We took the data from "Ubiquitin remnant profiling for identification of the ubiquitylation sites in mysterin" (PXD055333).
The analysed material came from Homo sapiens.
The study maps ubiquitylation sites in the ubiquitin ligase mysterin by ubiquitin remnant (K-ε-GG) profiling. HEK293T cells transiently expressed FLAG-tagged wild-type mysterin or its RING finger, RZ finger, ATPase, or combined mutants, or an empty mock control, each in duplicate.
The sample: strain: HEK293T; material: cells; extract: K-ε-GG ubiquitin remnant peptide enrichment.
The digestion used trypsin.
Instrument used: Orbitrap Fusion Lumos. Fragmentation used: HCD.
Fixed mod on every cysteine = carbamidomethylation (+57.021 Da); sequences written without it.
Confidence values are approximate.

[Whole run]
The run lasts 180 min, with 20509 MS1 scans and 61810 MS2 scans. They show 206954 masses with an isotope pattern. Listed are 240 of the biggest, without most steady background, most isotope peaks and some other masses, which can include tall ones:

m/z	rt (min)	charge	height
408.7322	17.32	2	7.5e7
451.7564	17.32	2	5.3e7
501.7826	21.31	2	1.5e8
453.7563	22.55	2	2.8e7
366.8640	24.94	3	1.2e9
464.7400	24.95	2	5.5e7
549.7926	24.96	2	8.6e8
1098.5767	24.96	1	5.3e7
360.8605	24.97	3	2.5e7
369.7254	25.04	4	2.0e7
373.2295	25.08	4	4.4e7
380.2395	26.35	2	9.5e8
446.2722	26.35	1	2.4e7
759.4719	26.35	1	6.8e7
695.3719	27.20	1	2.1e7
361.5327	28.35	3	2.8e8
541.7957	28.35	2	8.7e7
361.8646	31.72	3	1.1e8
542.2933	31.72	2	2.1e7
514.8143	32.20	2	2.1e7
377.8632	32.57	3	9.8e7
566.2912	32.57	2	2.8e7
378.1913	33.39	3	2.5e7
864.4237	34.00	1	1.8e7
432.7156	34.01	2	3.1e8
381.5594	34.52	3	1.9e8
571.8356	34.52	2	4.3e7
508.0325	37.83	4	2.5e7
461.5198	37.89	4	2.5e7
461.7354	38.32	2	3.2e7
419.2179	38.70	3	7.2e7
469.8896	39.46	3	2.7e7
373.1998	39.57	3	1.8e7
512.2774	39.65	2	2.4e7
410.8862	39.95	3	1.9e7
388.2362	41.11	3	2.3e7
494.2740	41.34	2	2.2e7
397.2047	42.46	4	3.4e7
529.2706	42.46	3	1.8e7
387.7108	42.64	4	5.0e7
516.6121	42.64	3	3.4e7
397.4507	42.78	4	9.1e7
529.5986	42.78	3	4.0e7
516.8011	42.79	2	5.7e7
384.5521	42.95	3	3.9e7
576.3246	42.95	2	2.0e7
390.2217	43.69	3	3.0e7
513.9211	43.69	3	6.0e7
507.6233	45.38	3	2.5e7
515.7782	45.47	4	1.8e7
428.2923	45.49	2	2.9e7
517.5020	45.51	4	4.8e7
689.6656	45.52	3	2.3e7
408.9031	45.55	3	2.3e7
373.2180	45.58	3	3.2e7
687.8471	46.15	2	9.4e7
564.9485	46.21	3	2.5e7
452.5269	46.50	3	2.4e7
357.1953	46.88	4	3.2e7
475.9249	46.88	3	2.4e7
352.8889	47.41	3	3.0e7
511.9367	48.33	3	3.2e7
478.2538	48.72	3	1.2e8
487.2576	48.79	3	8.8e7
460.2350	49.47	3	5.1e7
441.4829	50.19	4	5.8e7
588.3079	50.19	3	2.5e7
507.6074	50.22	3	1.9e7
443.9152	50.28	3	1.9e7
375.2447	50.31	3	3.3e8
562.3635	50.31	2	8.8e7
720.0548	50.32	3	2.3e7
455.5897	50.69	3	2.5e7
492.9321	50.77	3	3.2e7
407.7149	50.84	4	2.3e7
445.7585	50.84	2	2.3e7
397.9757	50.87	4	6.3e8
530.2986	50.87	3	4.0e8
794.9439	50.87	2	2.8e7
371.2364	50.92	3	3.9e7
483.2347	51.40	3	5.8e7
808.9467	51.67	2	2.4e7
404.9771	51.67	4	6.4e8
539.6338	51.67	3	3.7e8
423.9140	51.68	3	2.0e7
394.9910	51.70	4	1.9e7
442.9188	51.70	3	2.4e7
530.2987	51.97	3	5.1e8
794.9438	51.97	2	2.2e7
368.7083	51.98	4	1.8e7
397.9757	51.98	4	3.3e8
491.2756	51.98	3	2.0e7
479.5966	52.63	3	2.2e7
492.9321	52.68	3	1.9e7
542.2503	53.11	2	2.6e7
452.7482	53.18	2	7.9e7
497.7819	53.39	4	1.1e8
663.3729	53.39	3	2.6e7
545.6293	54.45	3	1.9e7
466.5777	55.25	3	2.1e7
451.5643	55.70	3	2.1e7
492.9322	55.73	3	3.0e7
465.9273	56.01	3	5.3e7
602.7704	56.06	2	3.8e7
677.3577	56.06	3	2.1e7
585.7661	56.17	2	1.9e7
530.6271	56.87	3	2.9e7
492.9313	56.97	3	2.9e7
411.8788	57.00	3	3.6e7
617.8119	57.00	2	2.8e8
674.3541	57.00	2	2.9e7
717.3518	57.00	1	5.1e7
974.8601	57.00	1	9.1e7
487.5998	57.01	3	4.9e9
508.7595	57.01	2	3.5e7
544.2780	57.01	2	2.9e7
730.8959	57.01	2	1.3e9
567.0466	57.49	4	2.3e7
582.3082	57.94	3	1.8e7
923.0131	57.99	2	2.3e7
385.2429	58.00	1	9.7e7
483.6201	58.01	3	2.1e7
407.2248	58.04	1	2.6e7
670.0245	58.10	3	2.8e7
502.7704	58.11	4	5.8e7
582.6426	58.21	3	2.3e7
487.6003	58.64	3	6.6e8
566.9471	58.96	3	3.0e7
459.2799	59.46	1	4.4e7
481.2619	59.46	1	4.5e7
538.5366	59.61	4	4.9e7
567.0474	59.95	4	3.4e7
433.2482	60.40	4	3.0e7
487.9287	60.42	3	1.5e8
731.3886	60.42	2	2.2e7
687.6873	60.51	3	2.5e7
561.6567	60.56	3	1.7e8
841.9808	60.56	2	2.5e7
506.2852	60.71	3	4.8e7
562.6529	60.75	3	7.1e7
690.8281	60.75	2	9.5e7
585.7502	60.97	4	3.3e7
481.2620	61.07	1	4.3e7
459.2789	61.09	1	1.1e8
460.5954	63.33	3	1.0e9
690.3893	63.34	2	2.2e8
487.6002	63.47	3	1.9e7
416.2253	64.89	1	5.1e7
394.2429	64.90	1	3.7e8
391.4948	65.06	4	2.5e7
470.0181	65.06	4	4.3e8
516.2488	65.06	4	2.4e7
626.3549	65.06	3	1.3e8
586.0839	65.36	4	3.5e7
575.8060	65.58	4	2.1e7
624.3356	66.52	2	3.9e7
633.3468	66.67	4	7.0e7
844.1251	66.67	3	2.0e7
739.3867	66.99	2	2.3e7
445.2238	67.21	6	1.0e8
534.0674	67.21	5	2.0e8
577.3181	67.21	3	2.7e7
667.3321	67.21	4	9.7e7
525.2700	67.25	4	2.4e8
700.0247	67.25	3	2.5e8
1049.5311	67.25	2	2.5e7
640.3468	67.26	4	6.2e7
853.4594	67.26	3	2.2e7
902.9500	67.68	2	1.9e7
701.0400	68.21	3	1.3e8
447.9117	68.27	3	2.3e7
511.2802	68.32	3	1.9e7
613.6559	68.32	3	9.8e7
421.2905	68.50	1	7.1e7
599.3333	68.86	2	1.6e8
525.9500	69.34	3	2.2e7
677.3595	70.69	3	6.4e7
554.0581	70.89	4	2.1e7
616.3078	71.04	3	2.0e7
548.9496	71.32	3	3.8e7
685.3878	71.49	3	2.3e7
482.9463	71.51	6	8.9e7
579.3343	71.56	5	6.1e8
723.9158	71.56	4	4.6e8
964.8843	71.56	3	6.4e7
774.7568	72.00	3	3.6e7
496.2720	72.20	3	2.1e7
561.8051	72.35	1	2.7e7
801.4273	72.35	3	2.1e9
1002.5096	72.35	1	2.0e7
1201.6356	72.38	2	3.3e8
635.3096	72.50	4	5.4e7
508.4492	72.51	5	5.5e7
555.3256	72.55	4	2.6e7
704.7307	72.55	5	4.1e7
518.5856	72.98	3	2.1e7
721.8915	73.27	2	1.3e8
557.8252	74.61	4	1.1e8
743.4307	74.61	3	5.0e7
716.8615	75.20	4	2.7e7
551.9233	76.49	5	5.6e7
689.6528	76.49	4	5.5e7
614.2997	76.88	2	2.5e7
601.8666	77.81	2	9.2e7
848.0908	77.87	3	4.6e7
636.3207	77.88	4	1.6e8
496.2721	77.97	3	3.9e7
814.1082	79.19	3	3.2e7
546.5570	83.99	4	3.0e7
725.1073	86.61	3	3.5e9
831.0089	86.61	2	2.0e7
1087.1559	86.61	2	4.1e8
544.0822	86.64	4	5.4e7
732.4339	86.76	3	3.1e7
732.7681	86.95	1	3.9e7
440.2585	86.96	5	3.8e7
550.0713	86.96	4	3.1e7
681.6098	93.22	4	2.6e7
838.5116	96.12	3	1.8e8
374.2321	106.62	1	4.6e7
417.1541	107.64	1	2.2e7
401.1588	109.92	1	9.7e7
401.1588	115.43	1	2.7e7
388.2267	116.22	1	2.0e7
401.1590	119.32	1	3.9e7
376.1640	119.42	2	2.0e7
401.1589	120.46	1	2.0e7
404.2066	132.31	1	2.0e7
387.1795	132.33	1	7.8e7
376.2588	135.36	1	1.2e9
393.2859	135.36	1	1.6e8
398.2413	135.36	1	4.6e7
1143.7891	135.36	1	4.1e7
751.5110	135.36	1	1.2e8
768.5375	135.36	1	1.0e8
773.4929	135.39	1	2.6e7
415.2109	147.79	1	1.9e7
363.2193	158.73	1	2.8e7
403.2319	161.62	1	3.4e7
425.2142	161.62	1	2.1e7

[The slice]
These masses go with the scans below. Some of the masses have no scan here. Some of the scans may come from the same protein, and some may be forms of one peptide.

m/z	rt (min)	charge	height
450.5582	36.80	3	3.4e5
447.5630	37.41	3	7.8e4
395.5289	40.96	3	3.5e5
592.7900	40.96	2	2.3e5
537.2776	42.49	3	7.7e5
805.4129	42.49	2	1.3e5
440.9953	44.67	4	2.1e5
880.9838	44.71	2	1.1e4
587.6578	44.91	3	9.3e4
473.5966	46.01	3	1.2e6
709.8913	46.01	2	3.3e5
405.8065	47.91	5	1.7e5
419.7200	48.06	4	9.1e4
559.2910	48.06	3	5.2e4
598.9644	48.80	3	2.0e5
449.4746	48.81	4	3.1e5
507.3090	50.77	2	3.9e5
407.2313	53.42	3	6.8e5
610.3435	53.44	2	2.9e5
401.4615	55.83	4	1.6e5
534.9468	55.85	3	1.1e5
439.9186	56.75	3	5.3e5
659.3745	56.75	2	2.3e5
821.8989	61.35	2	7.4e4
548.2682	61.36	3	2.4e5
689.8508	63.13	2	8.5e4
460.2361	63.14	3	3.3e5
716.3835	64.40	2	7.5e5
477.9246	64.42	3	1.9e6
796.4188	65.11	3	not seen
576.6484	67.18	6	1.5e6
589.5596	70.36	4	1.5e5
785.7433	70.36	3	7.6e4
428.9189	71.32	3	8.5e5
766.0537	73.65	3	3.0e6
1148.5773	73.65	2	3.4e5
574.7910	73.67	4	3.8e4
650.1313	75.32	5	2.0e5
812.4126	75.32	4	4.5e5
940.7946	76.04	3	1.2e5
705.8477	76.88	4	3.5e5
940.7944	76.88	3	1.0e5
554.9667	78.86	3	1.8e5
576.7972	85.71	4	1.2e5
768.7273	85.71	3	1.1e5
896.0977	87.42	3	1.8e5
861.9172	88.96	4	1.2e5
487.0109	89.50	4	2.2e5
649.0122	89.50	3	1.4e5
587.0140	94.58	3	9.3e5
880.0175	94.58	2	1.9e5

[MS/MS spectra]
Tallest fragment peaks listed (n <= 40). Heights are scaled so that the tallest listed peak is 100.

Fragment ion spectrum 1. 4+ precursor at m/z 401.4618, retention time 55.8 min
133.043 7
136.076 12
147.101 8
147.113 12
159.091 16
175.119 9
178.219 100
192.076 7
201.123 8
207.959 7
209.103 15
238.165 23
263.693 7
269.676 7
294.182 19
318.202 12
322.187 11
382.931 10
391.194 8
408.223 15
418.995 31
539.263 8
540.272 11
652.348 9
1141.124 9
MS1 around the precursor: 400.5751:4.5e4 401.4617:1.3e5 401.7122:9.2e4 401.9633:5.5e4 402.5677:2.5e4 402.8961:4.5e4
Putative IDs:
1) LAHLNK(+114.04)CLMNFK (confident)
Peak identities: 133.043: immonium C(cam) | 147.113: y1 | 294.182: y2 | 322.187: b3 | 391.194: y3-17 | 408.223: y3 | 539.263: y4 | 652.348: y5

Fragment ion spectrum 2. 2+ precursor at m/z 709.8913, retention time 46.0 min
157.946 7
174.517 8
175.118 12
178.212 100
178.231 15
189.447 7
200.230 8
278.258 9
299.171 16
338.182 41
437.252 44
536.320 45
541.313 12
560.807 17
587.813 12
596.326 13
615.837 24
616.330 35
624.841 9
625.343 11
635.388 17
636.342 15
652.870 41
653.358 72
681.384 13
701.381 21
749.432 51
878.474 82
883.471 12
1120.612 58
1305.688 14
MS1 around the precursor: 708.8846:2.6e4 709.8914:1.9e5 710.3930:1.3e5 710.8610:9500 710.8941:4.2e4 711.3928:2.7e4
Putative IDs:
1) IGQK(+114.04)ENVVVYR (confident)
Peak identities: 175.118: y1 | 299.171: b3 | 338.182: y2 | 437.252: y3 | 536.320: y4 | 541.313: b4 | 560.807: y8(2+) | 615.837: y9-18(2+) | 616.330: y9-17(2+) | 624.841: y9(2+) | 625.343: y9(2+) isotope | 635.388: y5 | 653.358: y10(2+) | 701.381: prec-17(2+) | 749.432: y6 | 878.474: y7 | 883.471: b7 | 1120.612: y8 | 1305.688: y10

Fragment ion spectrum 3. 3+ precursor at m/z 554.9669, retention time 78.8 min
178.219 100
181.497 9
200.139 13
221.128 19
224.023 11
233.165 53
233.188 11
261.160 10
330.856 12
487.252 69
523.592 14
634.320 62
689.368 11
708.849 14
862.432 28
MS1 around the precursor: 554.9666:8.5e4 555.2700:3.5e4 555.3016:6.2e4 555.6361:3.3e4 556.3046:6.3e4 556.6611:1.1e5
Putative IDs:
1) LFNLAK(+114.04)DIFPNEK (probable)
Peak identities: 233.165: a2 | 261.160: b2 | 487.252: y4 | 634.320: y5 | 862.432: y7

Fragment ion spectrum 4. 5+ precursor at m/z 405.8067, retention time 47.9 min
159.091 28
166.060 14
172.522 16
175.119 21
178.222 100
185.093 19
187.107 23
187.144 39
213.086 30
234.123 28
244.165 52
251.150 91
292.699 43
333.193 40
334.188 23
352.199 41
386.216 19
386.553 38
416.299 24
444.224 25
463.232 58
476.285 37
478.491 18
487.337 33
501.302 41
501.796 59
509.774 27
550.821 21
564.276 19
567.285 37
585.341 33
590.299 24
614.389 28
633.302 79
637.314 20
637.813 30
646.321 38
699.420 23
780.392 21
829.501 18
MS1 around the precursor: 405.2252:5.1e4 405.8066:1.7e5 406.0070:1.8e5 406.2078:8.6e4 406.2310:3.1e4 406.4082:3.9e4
Putative IDs:
1) TLHPDLGTDKDK(+114.04)EQWK (likely)
2) TLHPDLGTDK(+114.04)DKEQWK (unlikely)
Peak identities under the best match: 159.091: immonium W | 187.144: a2 | 333.193: y2 | 334.188: b3-18 | 352.199: b3 | 444.224: y3-17 | 463.232: LHPD internal | 564.276: b5 | 590.299: y4 | 637.314: y9-18(2+) | 637.813: y9-17(2+) | 646.321: y9(2+)

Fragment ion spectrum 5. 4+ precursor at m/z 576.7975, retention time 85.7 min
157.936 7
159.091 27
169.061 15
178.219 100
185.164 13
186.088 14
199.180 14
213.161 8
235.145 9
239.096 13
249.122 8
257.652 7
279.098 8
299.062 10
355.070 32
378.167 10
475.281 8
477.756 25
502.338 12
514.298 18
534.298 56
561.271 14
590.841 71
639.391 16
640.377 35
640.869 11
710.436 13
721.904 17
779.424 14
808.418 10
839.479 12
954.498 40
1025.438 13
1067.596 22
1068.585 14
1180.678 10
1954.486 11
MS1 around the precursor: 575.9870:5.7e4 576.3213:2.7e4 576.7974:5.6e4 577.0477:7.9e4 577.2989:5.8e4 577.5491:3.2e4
Putative IDs:
1) GQEFVWDYVILDEAHK(+114.04)IK (confident)
Peak identities: 159.091: immonium W | 169.061: b2-17 | 185.164: VI-28 internal | 186.088: b2 | 213.161: VI internal | 279.098: DY internal | 378.167: DYV internal | 477.756: y7(2+) | 502.338: y3 | 534.298: y8(2+) | 561.271: b5 | 590.841: y9(2+) | 639.391: y4 | 640.377: y10(2+) | 710.436: y5 | 721.904: y11(2+) | 779.424: y12(2+) | 839.479: y6 | 954.498: y7 | 1025.438: b8 | 1067.596: y8 | 1180.678: y9

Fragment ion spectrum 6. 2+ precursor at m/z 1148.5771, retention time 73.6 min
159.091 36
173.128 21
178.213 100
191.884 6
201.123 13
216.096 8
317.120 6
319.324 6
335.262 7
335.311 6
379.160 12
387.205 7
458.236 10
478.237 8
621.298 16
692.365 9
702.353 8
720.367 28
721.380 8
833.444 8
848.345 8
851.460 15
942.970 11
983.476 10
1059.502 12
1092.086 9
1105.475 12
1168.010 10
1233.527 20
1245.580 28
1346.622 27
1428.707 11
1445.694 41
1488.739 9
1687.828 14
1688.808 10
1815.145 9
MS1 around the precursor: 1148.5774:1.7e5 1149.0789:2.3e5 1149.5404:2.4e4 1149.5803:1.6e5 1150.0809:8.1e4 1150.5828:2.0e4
Putative IDs:
1) TVWSSGDDKEQLVK(+114.04)NTYVL (probable)
Peak identities: 159.091: immonium W | 173.128: a2 | 201.123: b2 | 216.096: NT internal | 379.160: NTY internal | 387.205: b3 | 458.236: K(+114.04)NT internal | 621.298: K(+114.04)NTY internal | 833.444: y6-18 | 848.345: b8 | 851.460: y6 | 942.970: b16-18(2+) | 1105.475: b10 | 1233.527: b11 | 1346.622: b12 | 1445.694: b13 | 1687.828: b14

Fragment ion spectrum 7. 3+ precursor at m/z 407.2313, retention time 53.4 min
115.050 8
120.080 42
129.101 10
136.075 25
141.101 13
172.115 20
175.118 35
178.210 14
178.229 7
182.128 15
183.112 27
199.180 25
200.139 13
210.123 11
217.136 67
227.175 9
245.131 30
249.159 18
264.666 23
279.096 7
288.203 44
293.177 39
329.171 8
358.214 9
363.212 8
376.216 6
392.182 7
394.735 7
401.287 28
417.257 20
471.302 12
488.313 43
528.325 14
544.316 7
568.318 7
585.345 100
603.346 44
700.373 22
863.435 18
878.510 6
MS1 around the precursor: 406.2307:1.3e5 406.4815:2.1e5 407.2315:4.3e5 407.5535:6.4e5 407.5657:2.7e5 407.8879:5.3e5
Putative IDs:
1) QVFK(+114.04)DSLIR (confident)
Peak identities: 120.080: immonium F | 175.118: y1 | 199.180: LI-28 internal | 200.139: a2 | 210.123: b2-18 | 227.175: LI internal | 288.203: y2 | 401.287: y3 | 603.346: y5

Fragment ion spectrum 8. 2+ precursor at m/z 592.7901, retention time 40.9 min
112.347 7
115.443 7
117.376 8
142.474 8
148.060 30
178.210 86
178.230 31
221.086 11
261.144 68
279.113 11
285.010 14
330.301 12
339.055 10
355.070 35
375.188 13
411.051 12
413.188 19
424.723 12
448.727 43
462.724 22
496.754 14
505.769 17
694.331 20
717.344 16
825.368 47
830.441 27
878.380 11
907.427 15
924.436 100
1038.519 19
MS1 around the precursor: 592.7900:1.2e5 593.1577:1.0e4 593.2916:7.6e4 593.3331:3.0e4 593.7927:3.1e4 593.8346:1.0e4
Putative IDs:
1) HQK(+114.04)GEMVLE (confident)
Peak identities: 148.060: y1 | 261.144: y2 | 413.188: b6(2+) | 462.724: b7(2+) | 694.331: b5 | 825.368: b6 | 924.436: b7

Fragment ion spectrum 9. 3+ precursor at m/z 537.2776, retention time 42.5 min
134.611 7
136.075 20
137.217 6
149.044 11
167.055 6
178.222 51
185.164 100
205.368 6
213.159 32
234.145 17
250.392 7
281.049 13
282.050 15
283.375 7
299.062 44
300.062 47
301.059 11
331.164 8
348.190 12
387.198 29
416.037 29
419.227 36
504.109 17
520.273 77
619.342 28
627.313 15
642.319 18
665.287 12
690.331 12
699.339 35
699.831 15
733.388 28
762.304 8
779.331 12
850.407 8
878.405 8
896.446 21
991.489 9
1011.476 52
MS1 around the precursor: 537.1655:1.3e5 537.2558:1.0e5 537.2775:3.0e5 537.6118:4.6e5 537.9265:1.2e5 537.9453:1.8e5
Putative IDs:
1) IVSGK(+114.04)DYNVTANSK (confident)
Peak identities: 136.075: immonium Y | 185.164: a2 | 213.159: b2 | 234.145: y2 | 331.164: y3-17 | 348.190: y3 | 387.198: SGK(+114.04) internal | 419.227: y4 | 520.273: y5 | 619.342: y6 | 627.313: y10(2+) | 690.331: y12-18(2+) | 699.339: y12(2+) | 733.388: y7 | 896.446: y8 | 991.489: b8 | 1011.476: y9

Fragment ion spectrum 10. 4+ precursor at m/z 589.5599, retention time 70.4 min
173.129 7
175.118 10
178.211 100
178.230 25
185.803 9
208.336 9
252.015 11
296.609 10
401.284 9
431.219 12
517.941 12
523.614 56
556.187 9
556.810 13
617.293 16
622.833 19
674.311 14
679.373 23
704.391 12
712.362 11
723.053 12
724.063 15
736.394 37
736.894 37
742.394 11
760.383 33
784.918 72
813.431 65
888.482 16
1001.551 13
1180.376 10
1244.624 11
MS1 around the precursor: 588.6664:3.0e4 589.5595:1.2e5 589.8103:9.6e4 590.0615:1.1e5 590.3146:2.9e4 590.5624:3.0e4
Putative IDs:
1) STK(+114.04)ADIGPNLDQLKDDEILR (confident)
Peak identities: 175.118: y1 | 401.284: y3 | 431.219: b3 | 523.614: y13(3+) | 556.810: y9-17(2+) | 617.293: b5 | 622.833: y10(2+) | 679.373: y11(2+) | 712.362: b6-18 | 723.053: y18(3+) | 736.394: y12(2+) | 736.894: y12(2+) isotope | 760.383: y6 | 784.918: y13(2+) | 813.431: y14(2+) | 888.482: y7 | 1001.551: y8 | 1244.624: y10

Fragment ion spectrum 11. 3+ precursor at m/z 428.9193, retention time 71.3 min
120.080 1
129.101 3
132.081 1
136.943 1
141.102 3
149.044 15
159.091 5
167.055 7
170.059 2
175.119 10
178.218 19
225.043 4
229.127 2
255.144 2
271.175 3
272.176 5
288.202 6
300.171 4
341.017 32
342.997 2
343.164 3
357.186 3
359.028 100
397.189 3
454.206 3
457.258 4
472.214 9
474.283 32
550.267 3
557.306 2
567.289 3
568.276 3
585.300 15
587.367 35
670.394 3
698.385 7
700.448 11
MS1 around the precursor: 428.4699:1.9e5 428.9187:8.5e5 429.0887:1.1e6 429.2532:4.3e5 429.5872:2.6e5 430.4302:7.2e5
Putative IDs:
1) K(+114.04)NDLIIWIR (confident)
Peak identities: 159.091: immonium W | 175.119: y1 | 229.127: y3-17(2+) | 271.175: y2-17 | 272.176: IW-28 internal | 288.202: y2 | 300.171: IW internal | 357.186: b2 | 454.206: b3-18 | 457.258: y3-17 | 472.214: b3 | 474.283: y3 | 557.306: a4 | 567.289: b4-18 | 568.276: b4-17 | 585.300: b4 | 587.367: y4 | 698.385: b5 | 700.448: y5

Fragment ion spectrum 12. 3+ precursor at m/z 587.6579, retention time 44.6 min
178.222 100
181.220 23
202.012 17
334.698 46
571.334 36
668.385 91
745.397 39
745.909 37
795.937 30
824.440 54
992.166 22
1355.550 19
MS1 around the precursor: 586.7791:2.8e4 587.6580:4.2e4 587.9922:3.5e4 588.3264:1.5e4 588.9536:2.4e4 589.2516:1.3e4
Putative IDs:
1) IGTPTRPCPLPPGK(+114.04)R (probable)
Peak identities: 334.698: y5(2+) | 571.334: y4 | 668.385: y5 | 745.397: y12(2+) | 795.937: y13(2+) | 824.440: y14(2+)

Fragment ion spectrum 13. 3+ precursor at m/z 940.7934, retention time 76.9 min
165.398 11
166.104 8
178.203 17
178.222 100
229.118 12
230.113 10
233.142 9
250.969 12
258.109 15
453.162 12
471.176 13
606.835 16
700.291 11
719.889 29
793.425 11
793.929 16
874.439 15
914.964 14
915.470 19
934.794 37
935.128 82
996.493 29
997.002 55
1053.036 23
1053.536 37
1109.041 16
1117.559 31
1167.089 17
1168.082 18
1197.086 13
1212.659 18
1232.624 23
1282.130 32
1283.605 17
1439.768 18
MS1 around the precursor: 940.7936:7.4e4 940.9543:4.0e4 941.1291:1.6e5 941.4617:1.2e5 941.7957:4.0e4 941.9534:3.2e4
Putative IDs:
1) QETEVELYNEFPEPIKLDK(+114.04)NDR (probable)
Peak identities: 229.118: EV internal | 230.113: a2 | 258.109: b2 | 471.176: b4-17 | 606.835: y9(2+) | 719.889: y11(2+) | 793.425: y12(2+) | 793.929: y12(2+) isotope | 874.439: y6 | 914.964: y14(2+) | 915.470: y14(2+) isotope | 934.794: prec-18(3+) | 935.128: prec-17(3+) | 996.493: y15(2+) | 997.002: y15(2+) isotope | 1053.036: y16(2+) | 1053.536: y16(2+) isotope | 1109.041: y17-17(2+) | 1117.559: y17(2+) | 1167.089: y18(2+) | 1212.659: y9 | 1282.130: y20(2+)

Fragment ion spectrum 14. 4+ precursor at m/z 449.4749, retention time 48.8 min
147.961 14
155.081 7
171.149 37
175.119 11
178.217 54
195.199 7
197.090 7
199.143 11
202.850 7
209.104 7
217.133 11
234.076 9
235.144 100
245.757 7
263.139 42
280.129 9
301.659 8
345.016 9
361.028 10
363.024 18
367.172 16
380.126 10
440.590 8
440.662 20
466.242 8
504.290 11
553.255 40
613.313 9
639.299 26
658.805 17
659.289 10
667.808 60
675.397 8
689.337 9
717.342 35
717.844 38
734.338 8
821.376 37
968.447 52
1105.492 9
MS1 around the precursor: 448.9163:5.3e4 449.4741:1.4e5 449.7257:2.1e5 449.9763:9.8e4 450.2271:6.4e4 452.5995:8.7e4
Putative IDs:
1) VYVVGTAHFSDDSK(+114.04)R (confident)
Peak identities: 171.149: VV-28 internal | 175.119: y1 | 199.143: VV internal | 209.104: AH internal | 235.144: a2 | 263.139: b2 | 367.172: GTAH internal | 504.290: y3 | 553.255: y8(2+) | 639.299: y10(2+) | 658.805: y11-18(2+) | 659.289: y11-17(2+) | 667.808: y11(2+) | 717.342: y12(2+) | 717.844: y12(2+) isotope | 734.338: y5 | 821.376: y6 | 968.447: y7

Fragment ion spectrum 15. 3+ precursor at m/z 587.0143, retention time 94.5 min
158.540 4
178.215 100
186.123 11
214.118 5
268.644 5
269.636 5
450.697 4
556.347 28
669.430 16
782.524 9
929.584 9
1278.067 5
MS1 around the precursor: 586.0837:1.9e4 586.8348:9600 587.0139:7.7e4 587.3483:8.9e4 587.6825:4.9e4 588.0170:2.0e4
Putative IDs:
1) NVNIFK(+114.04)FIIPNVVK (probable)
Peak identities: 186.123: a2 | 214.118: b2 | 556.347: y5 | 669.430: y6 | 782.524: y7 | 929.584: y8

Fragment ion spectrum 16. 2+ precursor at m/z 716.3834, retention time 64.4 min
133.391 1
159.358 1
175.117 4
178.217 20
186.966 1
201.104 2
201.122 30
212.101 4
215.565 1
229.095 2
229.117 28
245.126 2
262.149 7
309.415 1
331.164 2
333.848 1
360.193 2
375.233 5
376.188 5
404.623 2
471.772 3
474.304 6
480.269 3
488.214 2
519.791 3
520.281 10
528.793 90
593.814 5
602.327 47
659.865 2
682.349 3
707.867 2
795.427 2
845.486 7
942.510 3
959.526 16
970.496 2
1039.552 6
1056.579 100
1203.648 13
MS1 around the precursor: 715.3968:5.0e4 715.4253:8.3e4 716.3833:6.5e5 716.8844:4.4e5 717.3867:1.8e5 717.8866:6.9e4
Putative IDs:
1) DIFPNEK(+114.04)VLSR (confident)
Peak identities: 175.117: y1 | 201.122: a2 | 212.101: PN internal | 229.117: b2 | 245.126: y2-17 | 262.149: y2 | 375.233: y3 | 376.188: b3 | 474.304: y4 | 480.269: y7(2+) | 488.214: FPNE internal | 519.791: y8-18(2+) | 520.281: y8-17(2+) | 528.793: y8(2+) | 593.814: y9-17(2+) | 602.327: y9(2+) | 682.349: PNEK(+114.04)V internal | 707.867: prec-17(2+) | 845.486: y6 | 942.510: y7-17 | 959.526: y7 | 1039.552: y8-17 | 1056.579: y8 | 1203.648: y9

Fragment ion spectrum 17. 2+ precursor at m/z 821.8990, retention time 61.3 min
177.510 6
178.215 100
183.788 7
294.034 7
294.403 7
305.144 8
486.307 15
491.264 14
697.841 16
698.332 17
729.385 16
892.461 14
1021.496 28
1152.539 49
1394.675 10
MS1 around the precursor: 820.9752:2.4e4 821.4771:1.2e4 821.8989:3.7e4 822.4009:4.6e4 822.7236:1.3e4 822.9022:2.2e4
Putative IDs:
1) TFK(+114.04)MEYENPITR (confident)
Peak identities: 486.307: y4 | 491.264: b3 | 697.841: y10(2+) | 729.385: y6 | 892.461: y7 | 1021.496: y8 | 1152.539: y9 | 1394.675: y10

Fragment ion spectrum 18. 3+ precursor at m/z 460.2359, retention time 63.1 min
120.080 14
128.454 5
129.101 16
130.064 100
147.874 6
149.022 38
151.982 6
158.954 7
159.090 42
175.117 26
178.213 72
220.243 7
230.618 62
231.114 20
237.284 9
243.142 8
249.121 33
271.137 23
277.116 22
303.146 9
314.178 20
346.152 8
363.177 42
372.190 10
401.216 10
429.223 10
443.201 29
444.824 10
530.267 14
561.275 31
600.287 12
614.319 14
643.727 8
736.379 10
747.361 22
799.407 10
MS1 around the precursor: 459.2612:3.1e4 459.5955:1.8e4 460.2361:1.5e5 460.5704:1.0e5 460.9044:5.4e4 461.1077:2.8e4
Putative IDs:
1) EFIK(+114.04)WTPGMR (confident)
Peak identities: 120.080: immonium F | 159.090: immonium W | 175.117: y1 | 230.618: y4(2+) | 249.121: a2 | 277.116: b2 | 346.152: y3-17 | 363.177: y3 | 372.190: b3-18 | 429.223: K(+114.04)W internal | 443.201: y4-17 | 530.267: K(+114.04)WT internal | 561.275: y5 | 614.319: b4-18

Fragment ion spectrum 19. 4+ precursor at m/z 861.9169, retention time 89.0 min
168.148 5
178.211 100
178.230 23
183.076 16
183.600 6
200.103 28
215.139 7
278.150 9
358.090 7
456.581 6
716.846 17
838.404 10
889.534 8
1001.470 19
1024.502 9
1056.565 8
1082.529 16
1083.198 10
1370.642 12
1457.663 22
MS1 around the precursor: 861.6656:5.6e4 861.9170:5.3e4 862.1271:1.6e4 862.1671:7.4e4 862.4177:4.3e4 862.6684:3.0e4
Putative IDs:
1) AQLEPLQQHLQDSQQEISSMQMK(+114.04)LMEMK with an M+1 precursor (possible)
Peak identities: 183.076: b2-17 | 200.103: b2 | 278.150: y2 | 1001.470: y24(3+) | 1024.502: y7 | 1370.642: y10 | 1457.663: y11

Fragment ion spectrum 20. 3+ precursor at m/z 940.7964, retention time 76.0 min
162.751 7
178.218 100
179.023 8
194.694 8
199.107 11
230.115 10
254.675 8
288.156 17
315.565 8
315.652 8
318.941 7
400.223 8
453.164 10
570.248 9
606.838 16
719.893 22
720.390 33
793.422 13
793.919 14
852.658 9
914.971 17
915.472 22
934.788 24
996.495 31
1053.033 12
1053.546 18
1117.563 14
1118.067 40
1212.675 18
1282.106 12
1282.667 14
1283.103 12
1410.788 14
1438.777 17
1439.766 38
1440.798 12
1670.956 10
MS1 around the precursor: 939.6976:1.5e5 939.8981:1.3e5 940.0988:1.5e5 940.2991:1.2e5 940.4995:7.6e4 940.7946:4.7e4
Putative IDs:
1) QETEVELYNEFPEPIK(+114.04)LDKNDR (possible)
2) QETEVELYNEFPEPIKLDK(+114.04)NDR (possible)
Peak identities under the best match: 230.115: a2 | 315.652: y5-17(2+) | 570.248: b5-17 | 606.838: y9(2+) | 719.893: y11(2+) | 720.390: y11(2+) isotope | 793.422: y12(2+) | 793.919: y12(2+) isotope | 914.971: y14(2+) | 915.472: y14(2+) isotope | 934.788: prec-18(3+) | 996.495: y15(2+) | 1053.033: y16(2+) | 1117.563: y17(2+) | 1212.675: y9 | 1438.777: y11

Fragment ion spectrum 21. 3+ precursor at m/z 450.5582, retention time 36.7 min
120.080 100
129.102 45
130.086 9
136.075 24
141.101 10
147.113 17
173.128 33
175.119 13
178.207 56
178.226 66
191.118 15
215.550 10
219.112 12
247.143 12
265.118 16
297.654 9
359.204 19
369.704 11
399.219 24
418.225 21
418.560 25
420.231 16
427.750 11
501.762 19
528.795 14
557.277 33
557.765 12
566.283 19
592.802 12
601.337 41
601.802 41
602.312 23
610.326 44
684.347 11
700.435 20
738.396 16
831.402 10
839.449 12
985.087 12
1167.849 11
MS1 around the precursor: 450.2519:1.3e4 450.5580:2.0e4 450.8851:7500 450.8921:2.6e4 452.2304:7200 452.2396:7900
Putative IDs:
1) FAEYTHK(+114.04)SPR (confident)
Peak identities: 120.080: immonium F | 136.075: immonium Y | 175.119: y1 | 191.118: a2 | 219.112: b2 | 265.118: YT internal | 359.204: y3 | 369.704: y5(2+) | 420.231: y6(2+) | 501.762: y7(2+) | 557.277: y8-18(2+) | 557.765: y8-17(2+) | 566.283: y8(2+) | 592.802: y9-18(2+) | 601.337: y4 | 601.802: y9(2+) | 738.396: y5 | 839.449: y6

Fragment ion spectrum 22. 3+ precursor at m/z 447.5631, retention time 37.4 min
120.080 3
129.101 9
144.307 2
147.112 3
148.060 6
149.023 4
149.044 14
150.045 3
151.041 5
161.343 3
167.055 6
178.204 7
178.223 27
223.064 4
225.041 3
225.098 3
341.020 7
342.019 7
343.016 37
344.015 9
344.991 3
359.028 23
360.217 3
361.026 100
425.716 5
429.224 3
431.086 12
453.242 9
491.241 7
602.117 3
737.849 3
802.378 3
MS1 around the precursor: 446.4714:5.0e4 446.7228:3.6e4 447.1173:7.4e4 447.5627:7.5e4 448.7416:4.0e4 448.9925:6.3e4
Putative IDs:
1) RHQK(+114.04)GEMVLE (possible)
Peak identities: 148.060: y1 | 360.217: y3 | 425.716: b6(2+) | 491.241: b7(2+)

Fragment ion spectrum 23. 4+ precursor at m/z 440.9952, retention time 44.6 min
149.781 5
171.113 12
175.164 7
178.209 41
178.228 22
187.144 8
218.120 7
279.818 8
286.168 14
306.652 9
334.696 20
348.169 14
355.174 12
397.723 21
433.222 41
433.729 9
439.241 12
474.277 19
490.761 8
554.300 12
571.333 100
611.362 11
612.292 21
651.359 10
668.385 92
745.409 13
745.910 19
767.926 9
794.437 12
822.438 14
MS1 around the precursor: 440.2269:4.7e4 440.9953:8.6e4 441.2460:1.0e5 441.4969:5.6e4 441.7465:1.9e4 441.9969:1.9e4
Same neutral mass as scan 12, at another charge and at about the same time. The peaks in common include that scan's y4, y5, y5(2+) and y12(2+).
Putative IDs:
1) IGTPTRPCPLPPGK(+114.04)R (probable)
Peak identities: 171.113: b2 | 286.168: y4(2+) | 334.696: y5(2+) | 433.222: b8-18(2+) | 474.277: y3 | 490.761: b9(2+) | 554.300: y4-17 | 571.333: y4 | 612.292: PTRPC internal | 651.359: y5-17 | 668.385: y5 | 745.409: y12(2+) | 745.910: y12(2+) isotope

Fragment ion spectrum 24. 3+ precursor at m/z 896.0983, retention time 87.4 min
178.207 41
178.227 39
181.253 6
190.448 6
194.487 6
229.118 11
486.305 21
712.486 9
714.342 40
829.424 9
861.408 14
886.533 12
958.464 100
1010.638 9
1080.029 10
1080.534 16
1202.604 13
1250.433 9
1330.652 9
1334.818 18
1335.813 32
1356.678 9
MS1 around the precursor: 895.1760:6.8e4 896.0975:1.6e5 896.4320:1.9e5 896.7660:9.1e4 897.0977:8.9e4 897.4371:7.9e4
Putative IDs:
1) LDSPDPFK(+114.04)LNDPFQPFPGNDSPK (probable)
Peak identities: 229.118: b2 | 714.342: y7 | 829.424: PFK(+114.04)LND internal | 861.408: y8 | 958.464: y9 | 1080.029: y18(2+) | 1080.534: y18(2+) isotope | 1330.652: y12

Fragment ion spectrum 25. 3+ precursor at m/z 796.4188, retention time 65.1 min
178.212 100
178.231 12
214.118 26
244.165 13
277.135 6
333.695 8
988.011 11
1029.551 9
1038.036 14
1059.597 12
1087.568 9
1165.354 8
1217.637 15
Putative IDs:
1) VNVTTLQDGK(+114.04)GTGSADSIATLPK (possible)
Peak identities: 214.118: b2 | 244.165: y2 | 1038.036: y20(2+) | 1087.568: y21(2+) | 1217.637: y13

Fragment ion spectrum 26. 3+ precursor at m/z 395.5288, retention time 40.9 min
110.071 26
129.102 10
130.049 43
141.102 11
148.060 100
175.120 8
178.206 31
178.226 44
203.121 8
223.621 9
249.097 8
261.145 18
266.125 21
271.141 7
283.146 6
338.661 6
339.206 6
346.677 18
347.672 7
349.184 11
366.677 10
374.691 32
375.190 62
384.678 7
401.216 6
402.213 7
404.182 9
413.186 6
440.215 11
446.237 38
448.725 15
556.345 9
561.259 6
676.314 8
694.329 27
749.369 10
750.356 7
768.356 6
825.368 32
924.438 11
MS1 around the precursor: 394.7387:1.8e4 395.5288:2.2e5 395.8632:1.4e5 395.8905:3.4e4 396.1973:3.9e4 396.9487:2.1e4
The same neutral mass as scan 8, in a different charge state and at about the same time. Shared peaks include that scan's b5, b6, b6(2+), b7, y1 and y2.
Putative IDs:
1) HQK(+114.04)GEMVLE (confident)
Peak identities: 110.071: immonium H | 130.049: y1-18 | 148.060: y1 | 249.097: b2-17 | 261.145: y2 | 266.125: b2 | 283.146: b4(2+) | 338.661: b5-18(2+) | 347.672: b5(2+) | 404.182: b6-18(2+) | 413.186: b6(2+) | 676.314: b5-18 | 694.329: b5 | 825.368: b6 | 924.438: b7

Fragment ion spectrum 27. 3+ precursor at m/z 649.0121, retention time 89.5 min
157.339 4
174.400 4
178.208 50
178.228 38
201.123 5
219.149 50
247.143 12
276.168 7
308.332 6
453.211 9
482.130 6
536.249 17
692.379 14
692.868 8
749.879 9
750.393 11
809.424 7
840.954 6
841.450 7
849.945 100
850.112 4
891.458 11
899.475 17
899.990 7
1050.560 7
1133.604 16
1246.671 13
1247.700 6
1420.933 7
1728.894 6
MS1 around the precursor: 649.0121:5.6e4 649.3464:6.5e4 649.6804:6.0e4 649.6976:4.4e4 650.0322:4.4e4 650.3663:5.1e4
Putative IDs:
1) FVSLDHIK(+114.04)ELLMETR (confident)
Peak identities: 201.123: SL internal | 219.149: a2 | 247.143: b2 | 276.168: y2 | 453.211: SLDH internal | 536.249: y4 | 692.379: y10(2+) | 749.879: y11(2+) | 840.954: y13-18(2+) | 841.450: y13-18(2+) isotope | 849.945: y13(2+) | 891.458: y7 | 899.475: y14(2+) | 1133.604: y8 | 1246.671: y9

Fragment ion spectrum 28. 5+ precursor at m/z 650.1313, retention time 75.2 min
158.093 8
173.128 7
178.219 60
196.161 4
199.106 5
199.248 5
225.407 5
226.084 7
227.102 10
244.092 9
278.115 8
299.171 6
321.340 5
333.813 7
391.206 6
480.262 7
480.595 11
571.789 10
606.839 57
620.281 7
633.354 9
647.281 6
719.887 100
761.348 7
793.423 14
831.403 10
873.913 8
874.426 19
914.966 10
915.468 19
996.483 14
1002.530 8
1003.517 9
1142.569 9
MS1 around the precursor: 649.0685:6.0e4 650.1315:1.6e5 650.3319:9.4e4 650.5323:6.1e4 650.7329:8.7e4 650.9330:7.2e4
Compared with scan 13, this peptide measures about 426.26 Da heavier. The peaks in common include scan 13's y6, y9(2+), y11(2+), y12(2+), y14(2+) and y15(2+).
Putative IDs:
1) NALKQETEVELYNEFPEPIKLDK(+114.04)NDR (probable)
Peak identities: 158.093: a2 | 199.106: PE-28 internal | 226.084: NE-18 internal | 227.102: PE internal | 244.092: NE internal | 278.115: YN internal | 299.171: b3 | 480.262: y11(3+) | 480.595: y11(3+) isotope | 571.789: b10(2+) | 606.839: y9(2+) | 719.887: y11(2+) | 761.348: y5 | 793.423: y12(2+) | 831.403: b14(2+) | 874.426: y6 | 914.966: y14(2+) | 915.468: y14(2+) isotope | 996.483: y15(2+) | 1002.530: y7 | 1142.569: b10

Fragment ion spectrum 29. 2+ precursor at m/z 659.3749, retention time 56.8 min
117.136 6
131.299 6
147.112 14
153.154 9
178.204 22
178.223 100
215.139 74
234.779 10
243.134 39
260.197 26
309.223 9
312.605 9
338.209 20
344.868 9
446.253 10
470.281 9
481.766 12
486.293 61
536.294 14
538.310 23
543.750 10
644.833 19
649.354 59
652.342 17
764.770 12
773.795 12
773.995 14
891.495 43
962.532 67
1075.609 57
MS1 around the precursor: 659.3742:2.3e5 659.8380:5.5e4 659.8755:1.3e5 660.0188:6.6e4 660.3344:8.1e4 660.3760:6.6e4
Putative IDs:
1) EILAK(+114.04)YPEIK (confident)
Peak identities: 147.112: y1 | 215.139: a2 | 243.134: b2 | 260.197: y2 | 338.209: b3-18 | 446.253: y6(2+) | 481.766: y7(2+) | 486.293: y4 | 538.310: y8(2+) | 649.354: y5 | 891.495: y6 | 962.532: y7 | 1075.609: y8

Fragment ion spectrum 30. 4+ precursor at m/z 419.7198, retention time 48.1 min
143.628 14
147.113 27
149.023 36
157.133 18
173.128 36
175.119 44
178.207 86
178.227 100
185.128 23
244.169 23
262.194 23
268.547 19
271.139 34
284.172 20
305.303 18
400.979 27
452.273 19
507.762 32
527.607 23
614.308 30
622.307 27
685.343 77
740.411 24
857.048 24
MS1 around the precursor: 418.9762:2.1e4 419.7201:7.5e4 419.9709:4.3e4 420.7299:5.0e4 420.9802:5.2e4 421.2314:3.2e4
Putative IDs:
1) LASNYISK(+114.04)AGICHK (probable)
Peak identities: 147.113: y1 | 157.133: a2 | 185.128: b2 | 244.169: a3 | 284.172: y2 | 507.762: y8(2+) | 614.308: y5 | 685.343: y6

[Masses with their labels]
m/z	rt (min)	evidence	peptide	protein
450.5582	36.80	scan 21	FAEYTHK(+114.04)SPR	SPG21
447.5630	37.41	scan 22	RHQK(+114.04)GEMVLE (only a guess)	DEGS1, if the peptide is right
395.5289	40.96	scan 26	HQK(+114.04)GEMVLE	DEGS1
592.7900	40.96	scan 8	HQK(+114.04)GEMVLE	DEGS1
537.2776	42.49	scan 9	IVSGK(+114.04)DYNVTANSK	LDHA
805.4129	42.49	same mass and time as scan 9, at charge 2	IVSGK(+114.04)DYNVTANSK	LDHA
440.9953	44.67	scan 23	IGTPTRPCPLPPGK(+114.04)R	EPS15
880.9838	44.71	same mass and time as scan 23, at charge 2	IGTPTRPCPLPPGK(+114.04)R	EPS15
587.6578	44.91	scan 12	IGTPTRPCPLPPGK(+114.04)R	EPS15
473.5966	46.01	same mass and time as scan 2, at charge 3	IGQK(+114.04)ENVVVYR	ERCC6L
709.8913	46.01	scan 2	IGQK(+114.04)ENVVVYR	ERCC6L
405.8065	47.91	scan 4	TLHPDLGTDKDK(+114.04)EQWK (site uncertain)	LDHA
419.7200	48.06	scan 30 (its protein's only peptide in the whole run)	LASNYISK(+114.04)AGICHK	MBLAC2 (rests on one peptide)
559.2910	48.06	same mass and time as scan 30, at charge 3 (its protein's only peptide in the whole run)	LASNYISK(+114.04)AGICHK	MBLAC2 (rests on one peptide)
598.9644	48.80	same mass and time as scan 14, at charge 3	VYVVGTAHFSDDSK(+114.04)R	TRABD
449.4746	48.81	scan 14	VYVVGTAHFSDDSK(+114.04)R	TRABD
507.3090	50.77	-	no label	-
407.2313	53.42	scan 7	QVFK(+114.04)DSLIR	ERCC6L
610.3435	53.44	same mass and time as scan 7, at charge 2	QVFK(+114.04)DSLIR	ERCC6L
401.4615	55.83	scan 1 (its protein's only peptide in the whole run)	LAHLNK(+114.04)CLMNFK	PUS7 (rests on one peptide)
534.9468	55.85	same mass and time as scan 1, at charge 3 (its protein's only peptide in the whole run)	LAHLNK(+114.04)CLMNFK	PUS7 (rests on one peptide)
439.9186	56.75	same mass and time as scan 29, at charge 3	EILAK(+114.04)YPEIK	DEGS1
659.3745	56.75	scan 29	EILAK(+114.04)YPEIK	DEGS1
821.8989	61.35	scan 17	TFK(+114.04)MEYENPITR	ERCC6L
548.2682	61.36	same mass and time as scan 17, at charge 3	TFK(+114.04)MEYENPITR	ERCC6L
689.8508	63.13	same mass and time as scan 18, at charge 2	EFIK(+114.04)WTPGMR	ERCC6L
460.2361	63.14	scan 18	EFIK(+114.04)WTPGMR	ERCC6L
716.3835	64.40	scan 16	DIFPNEK(+114.04)VLSR	ERCC6L
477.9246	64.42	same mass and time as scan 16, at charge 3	DIFPNEK(+114.04)VLSR	ERCC6L
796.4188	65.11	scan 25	VNVTTLQDGK(+114.04)GTGSADSIATLPK (uncertain)	ERCC6L, if the peptide is right
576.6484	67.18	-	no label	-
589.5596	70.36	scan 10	STK(+114.04)ADIGPNLDQLKDDEILR	ERCC6L
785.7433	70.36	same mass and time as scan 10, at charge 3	STK(+114.04)ADIGPNLDQLKDDEILR	ERCC6L
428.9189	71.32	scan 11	K(+114.04)NDLIIWIR	ERCC6L
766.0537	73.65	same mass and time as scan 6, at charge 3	TVWSSGDDKEQLVK(+114.04)NTYVL	SPINT2
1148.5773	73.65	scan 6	TVWSSGDDKEQLVK(+114.04)NTYVL	SPINT2
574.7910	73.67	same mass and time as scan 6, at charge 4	TVWSSGDDKEQLVK(+114.04)NTYVL	SPINT2
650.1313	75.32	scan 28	NALKQETEVELYNEFPEPIKLDK(+114.04)NDR	RAB7A
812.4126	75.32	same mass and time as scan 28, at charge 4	NALKQETEVELYNEFPEPIKLDK(+114.04)NDR	RAB7A
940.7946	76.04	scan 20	QETEVELYNEFPEPIK(+114.04)LDKNDR (site uncertain)	RAB7A
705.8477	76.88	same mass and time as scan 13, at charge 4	QETEVELYNEFPEPIKLDK(+114.04)NDR	RAB7A
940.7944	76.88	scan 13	QETEVELYNEFPEPIKLDK(+114.04)NDR	RAB7A
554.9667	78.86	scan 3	LFNLAK(+114.04)DIFPNEK	ERCC6L
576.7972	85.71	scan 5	GQEFVWDYVILDEAHK(+114.04)IK	ERCC6L
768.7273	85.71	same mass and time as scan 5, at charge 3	GQEFVWDYVILDEAHK(+114.04)IK	ERCC6L
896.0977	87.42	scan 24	LDSPDPFK(+114.04)LNDPFQPFPGNDSPK	EPS15
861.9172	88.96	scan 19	AQLEPLQQHLQDSQQEISSMQMK(+114.04)LMEMK with an M+1 precursor (uncertain)	EPS15, if the peptide is right
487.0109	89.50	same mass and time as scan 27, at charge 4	FVSLDHIK(+114.04)ELLMETR	ERCC6L
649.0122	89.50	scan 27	FVSLDHIK(+114.04)ELLMETR	ERCC6L
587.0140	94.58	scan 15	NVNIFK(+114.04)FIIPNVVK	LDHA
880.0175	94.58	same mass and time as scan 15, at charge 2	NVNIFK(+114.04)FIIPNVVK	LDHA

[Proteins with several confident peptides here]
- Scans 2, 3, 5, 7, 10, 11, 16, 17, 18 and 27: 10 peptides of DNA excision repair protein ERCC-6-like (ERCC6L, Q2NKX8). These scans cover residues 43-59, 163-172, 217-234, 285-296, 364-372, 384-398, 573-583, 598-606 and 872-891 of its 1250 residues. Scan 25 may belong here too.
- Scans 4, 9 and 15: 3 peptides of L-lactate dehydrogenase A chain (LDHA, P00338). These scans cover residues 77-90, 113-126 and 213-228 of its 332 residues.
- Scans 8, 26 and 29: 2 peptides of Sphingolipid delta(4)-desaturase DES1 (DEGS1, O15121). These scans cover residues 25-34 and 315-323 of its 323 residues. Scan 22 may belong here too.
- Scans 12, 23 and 24: 2 peptides of Epidermal growth factor receptor substrate 15 (EPS15, P42566). These scans cover residues 775-789 and 794-816 of its 896 residues. Scan 19 may belong here too.
- Scans 13, 20 and 28: 2 peptides of Ras-related protein Rab-7a (RAB7A, P51149). These scans cover residues 172-197 of its 207 residues.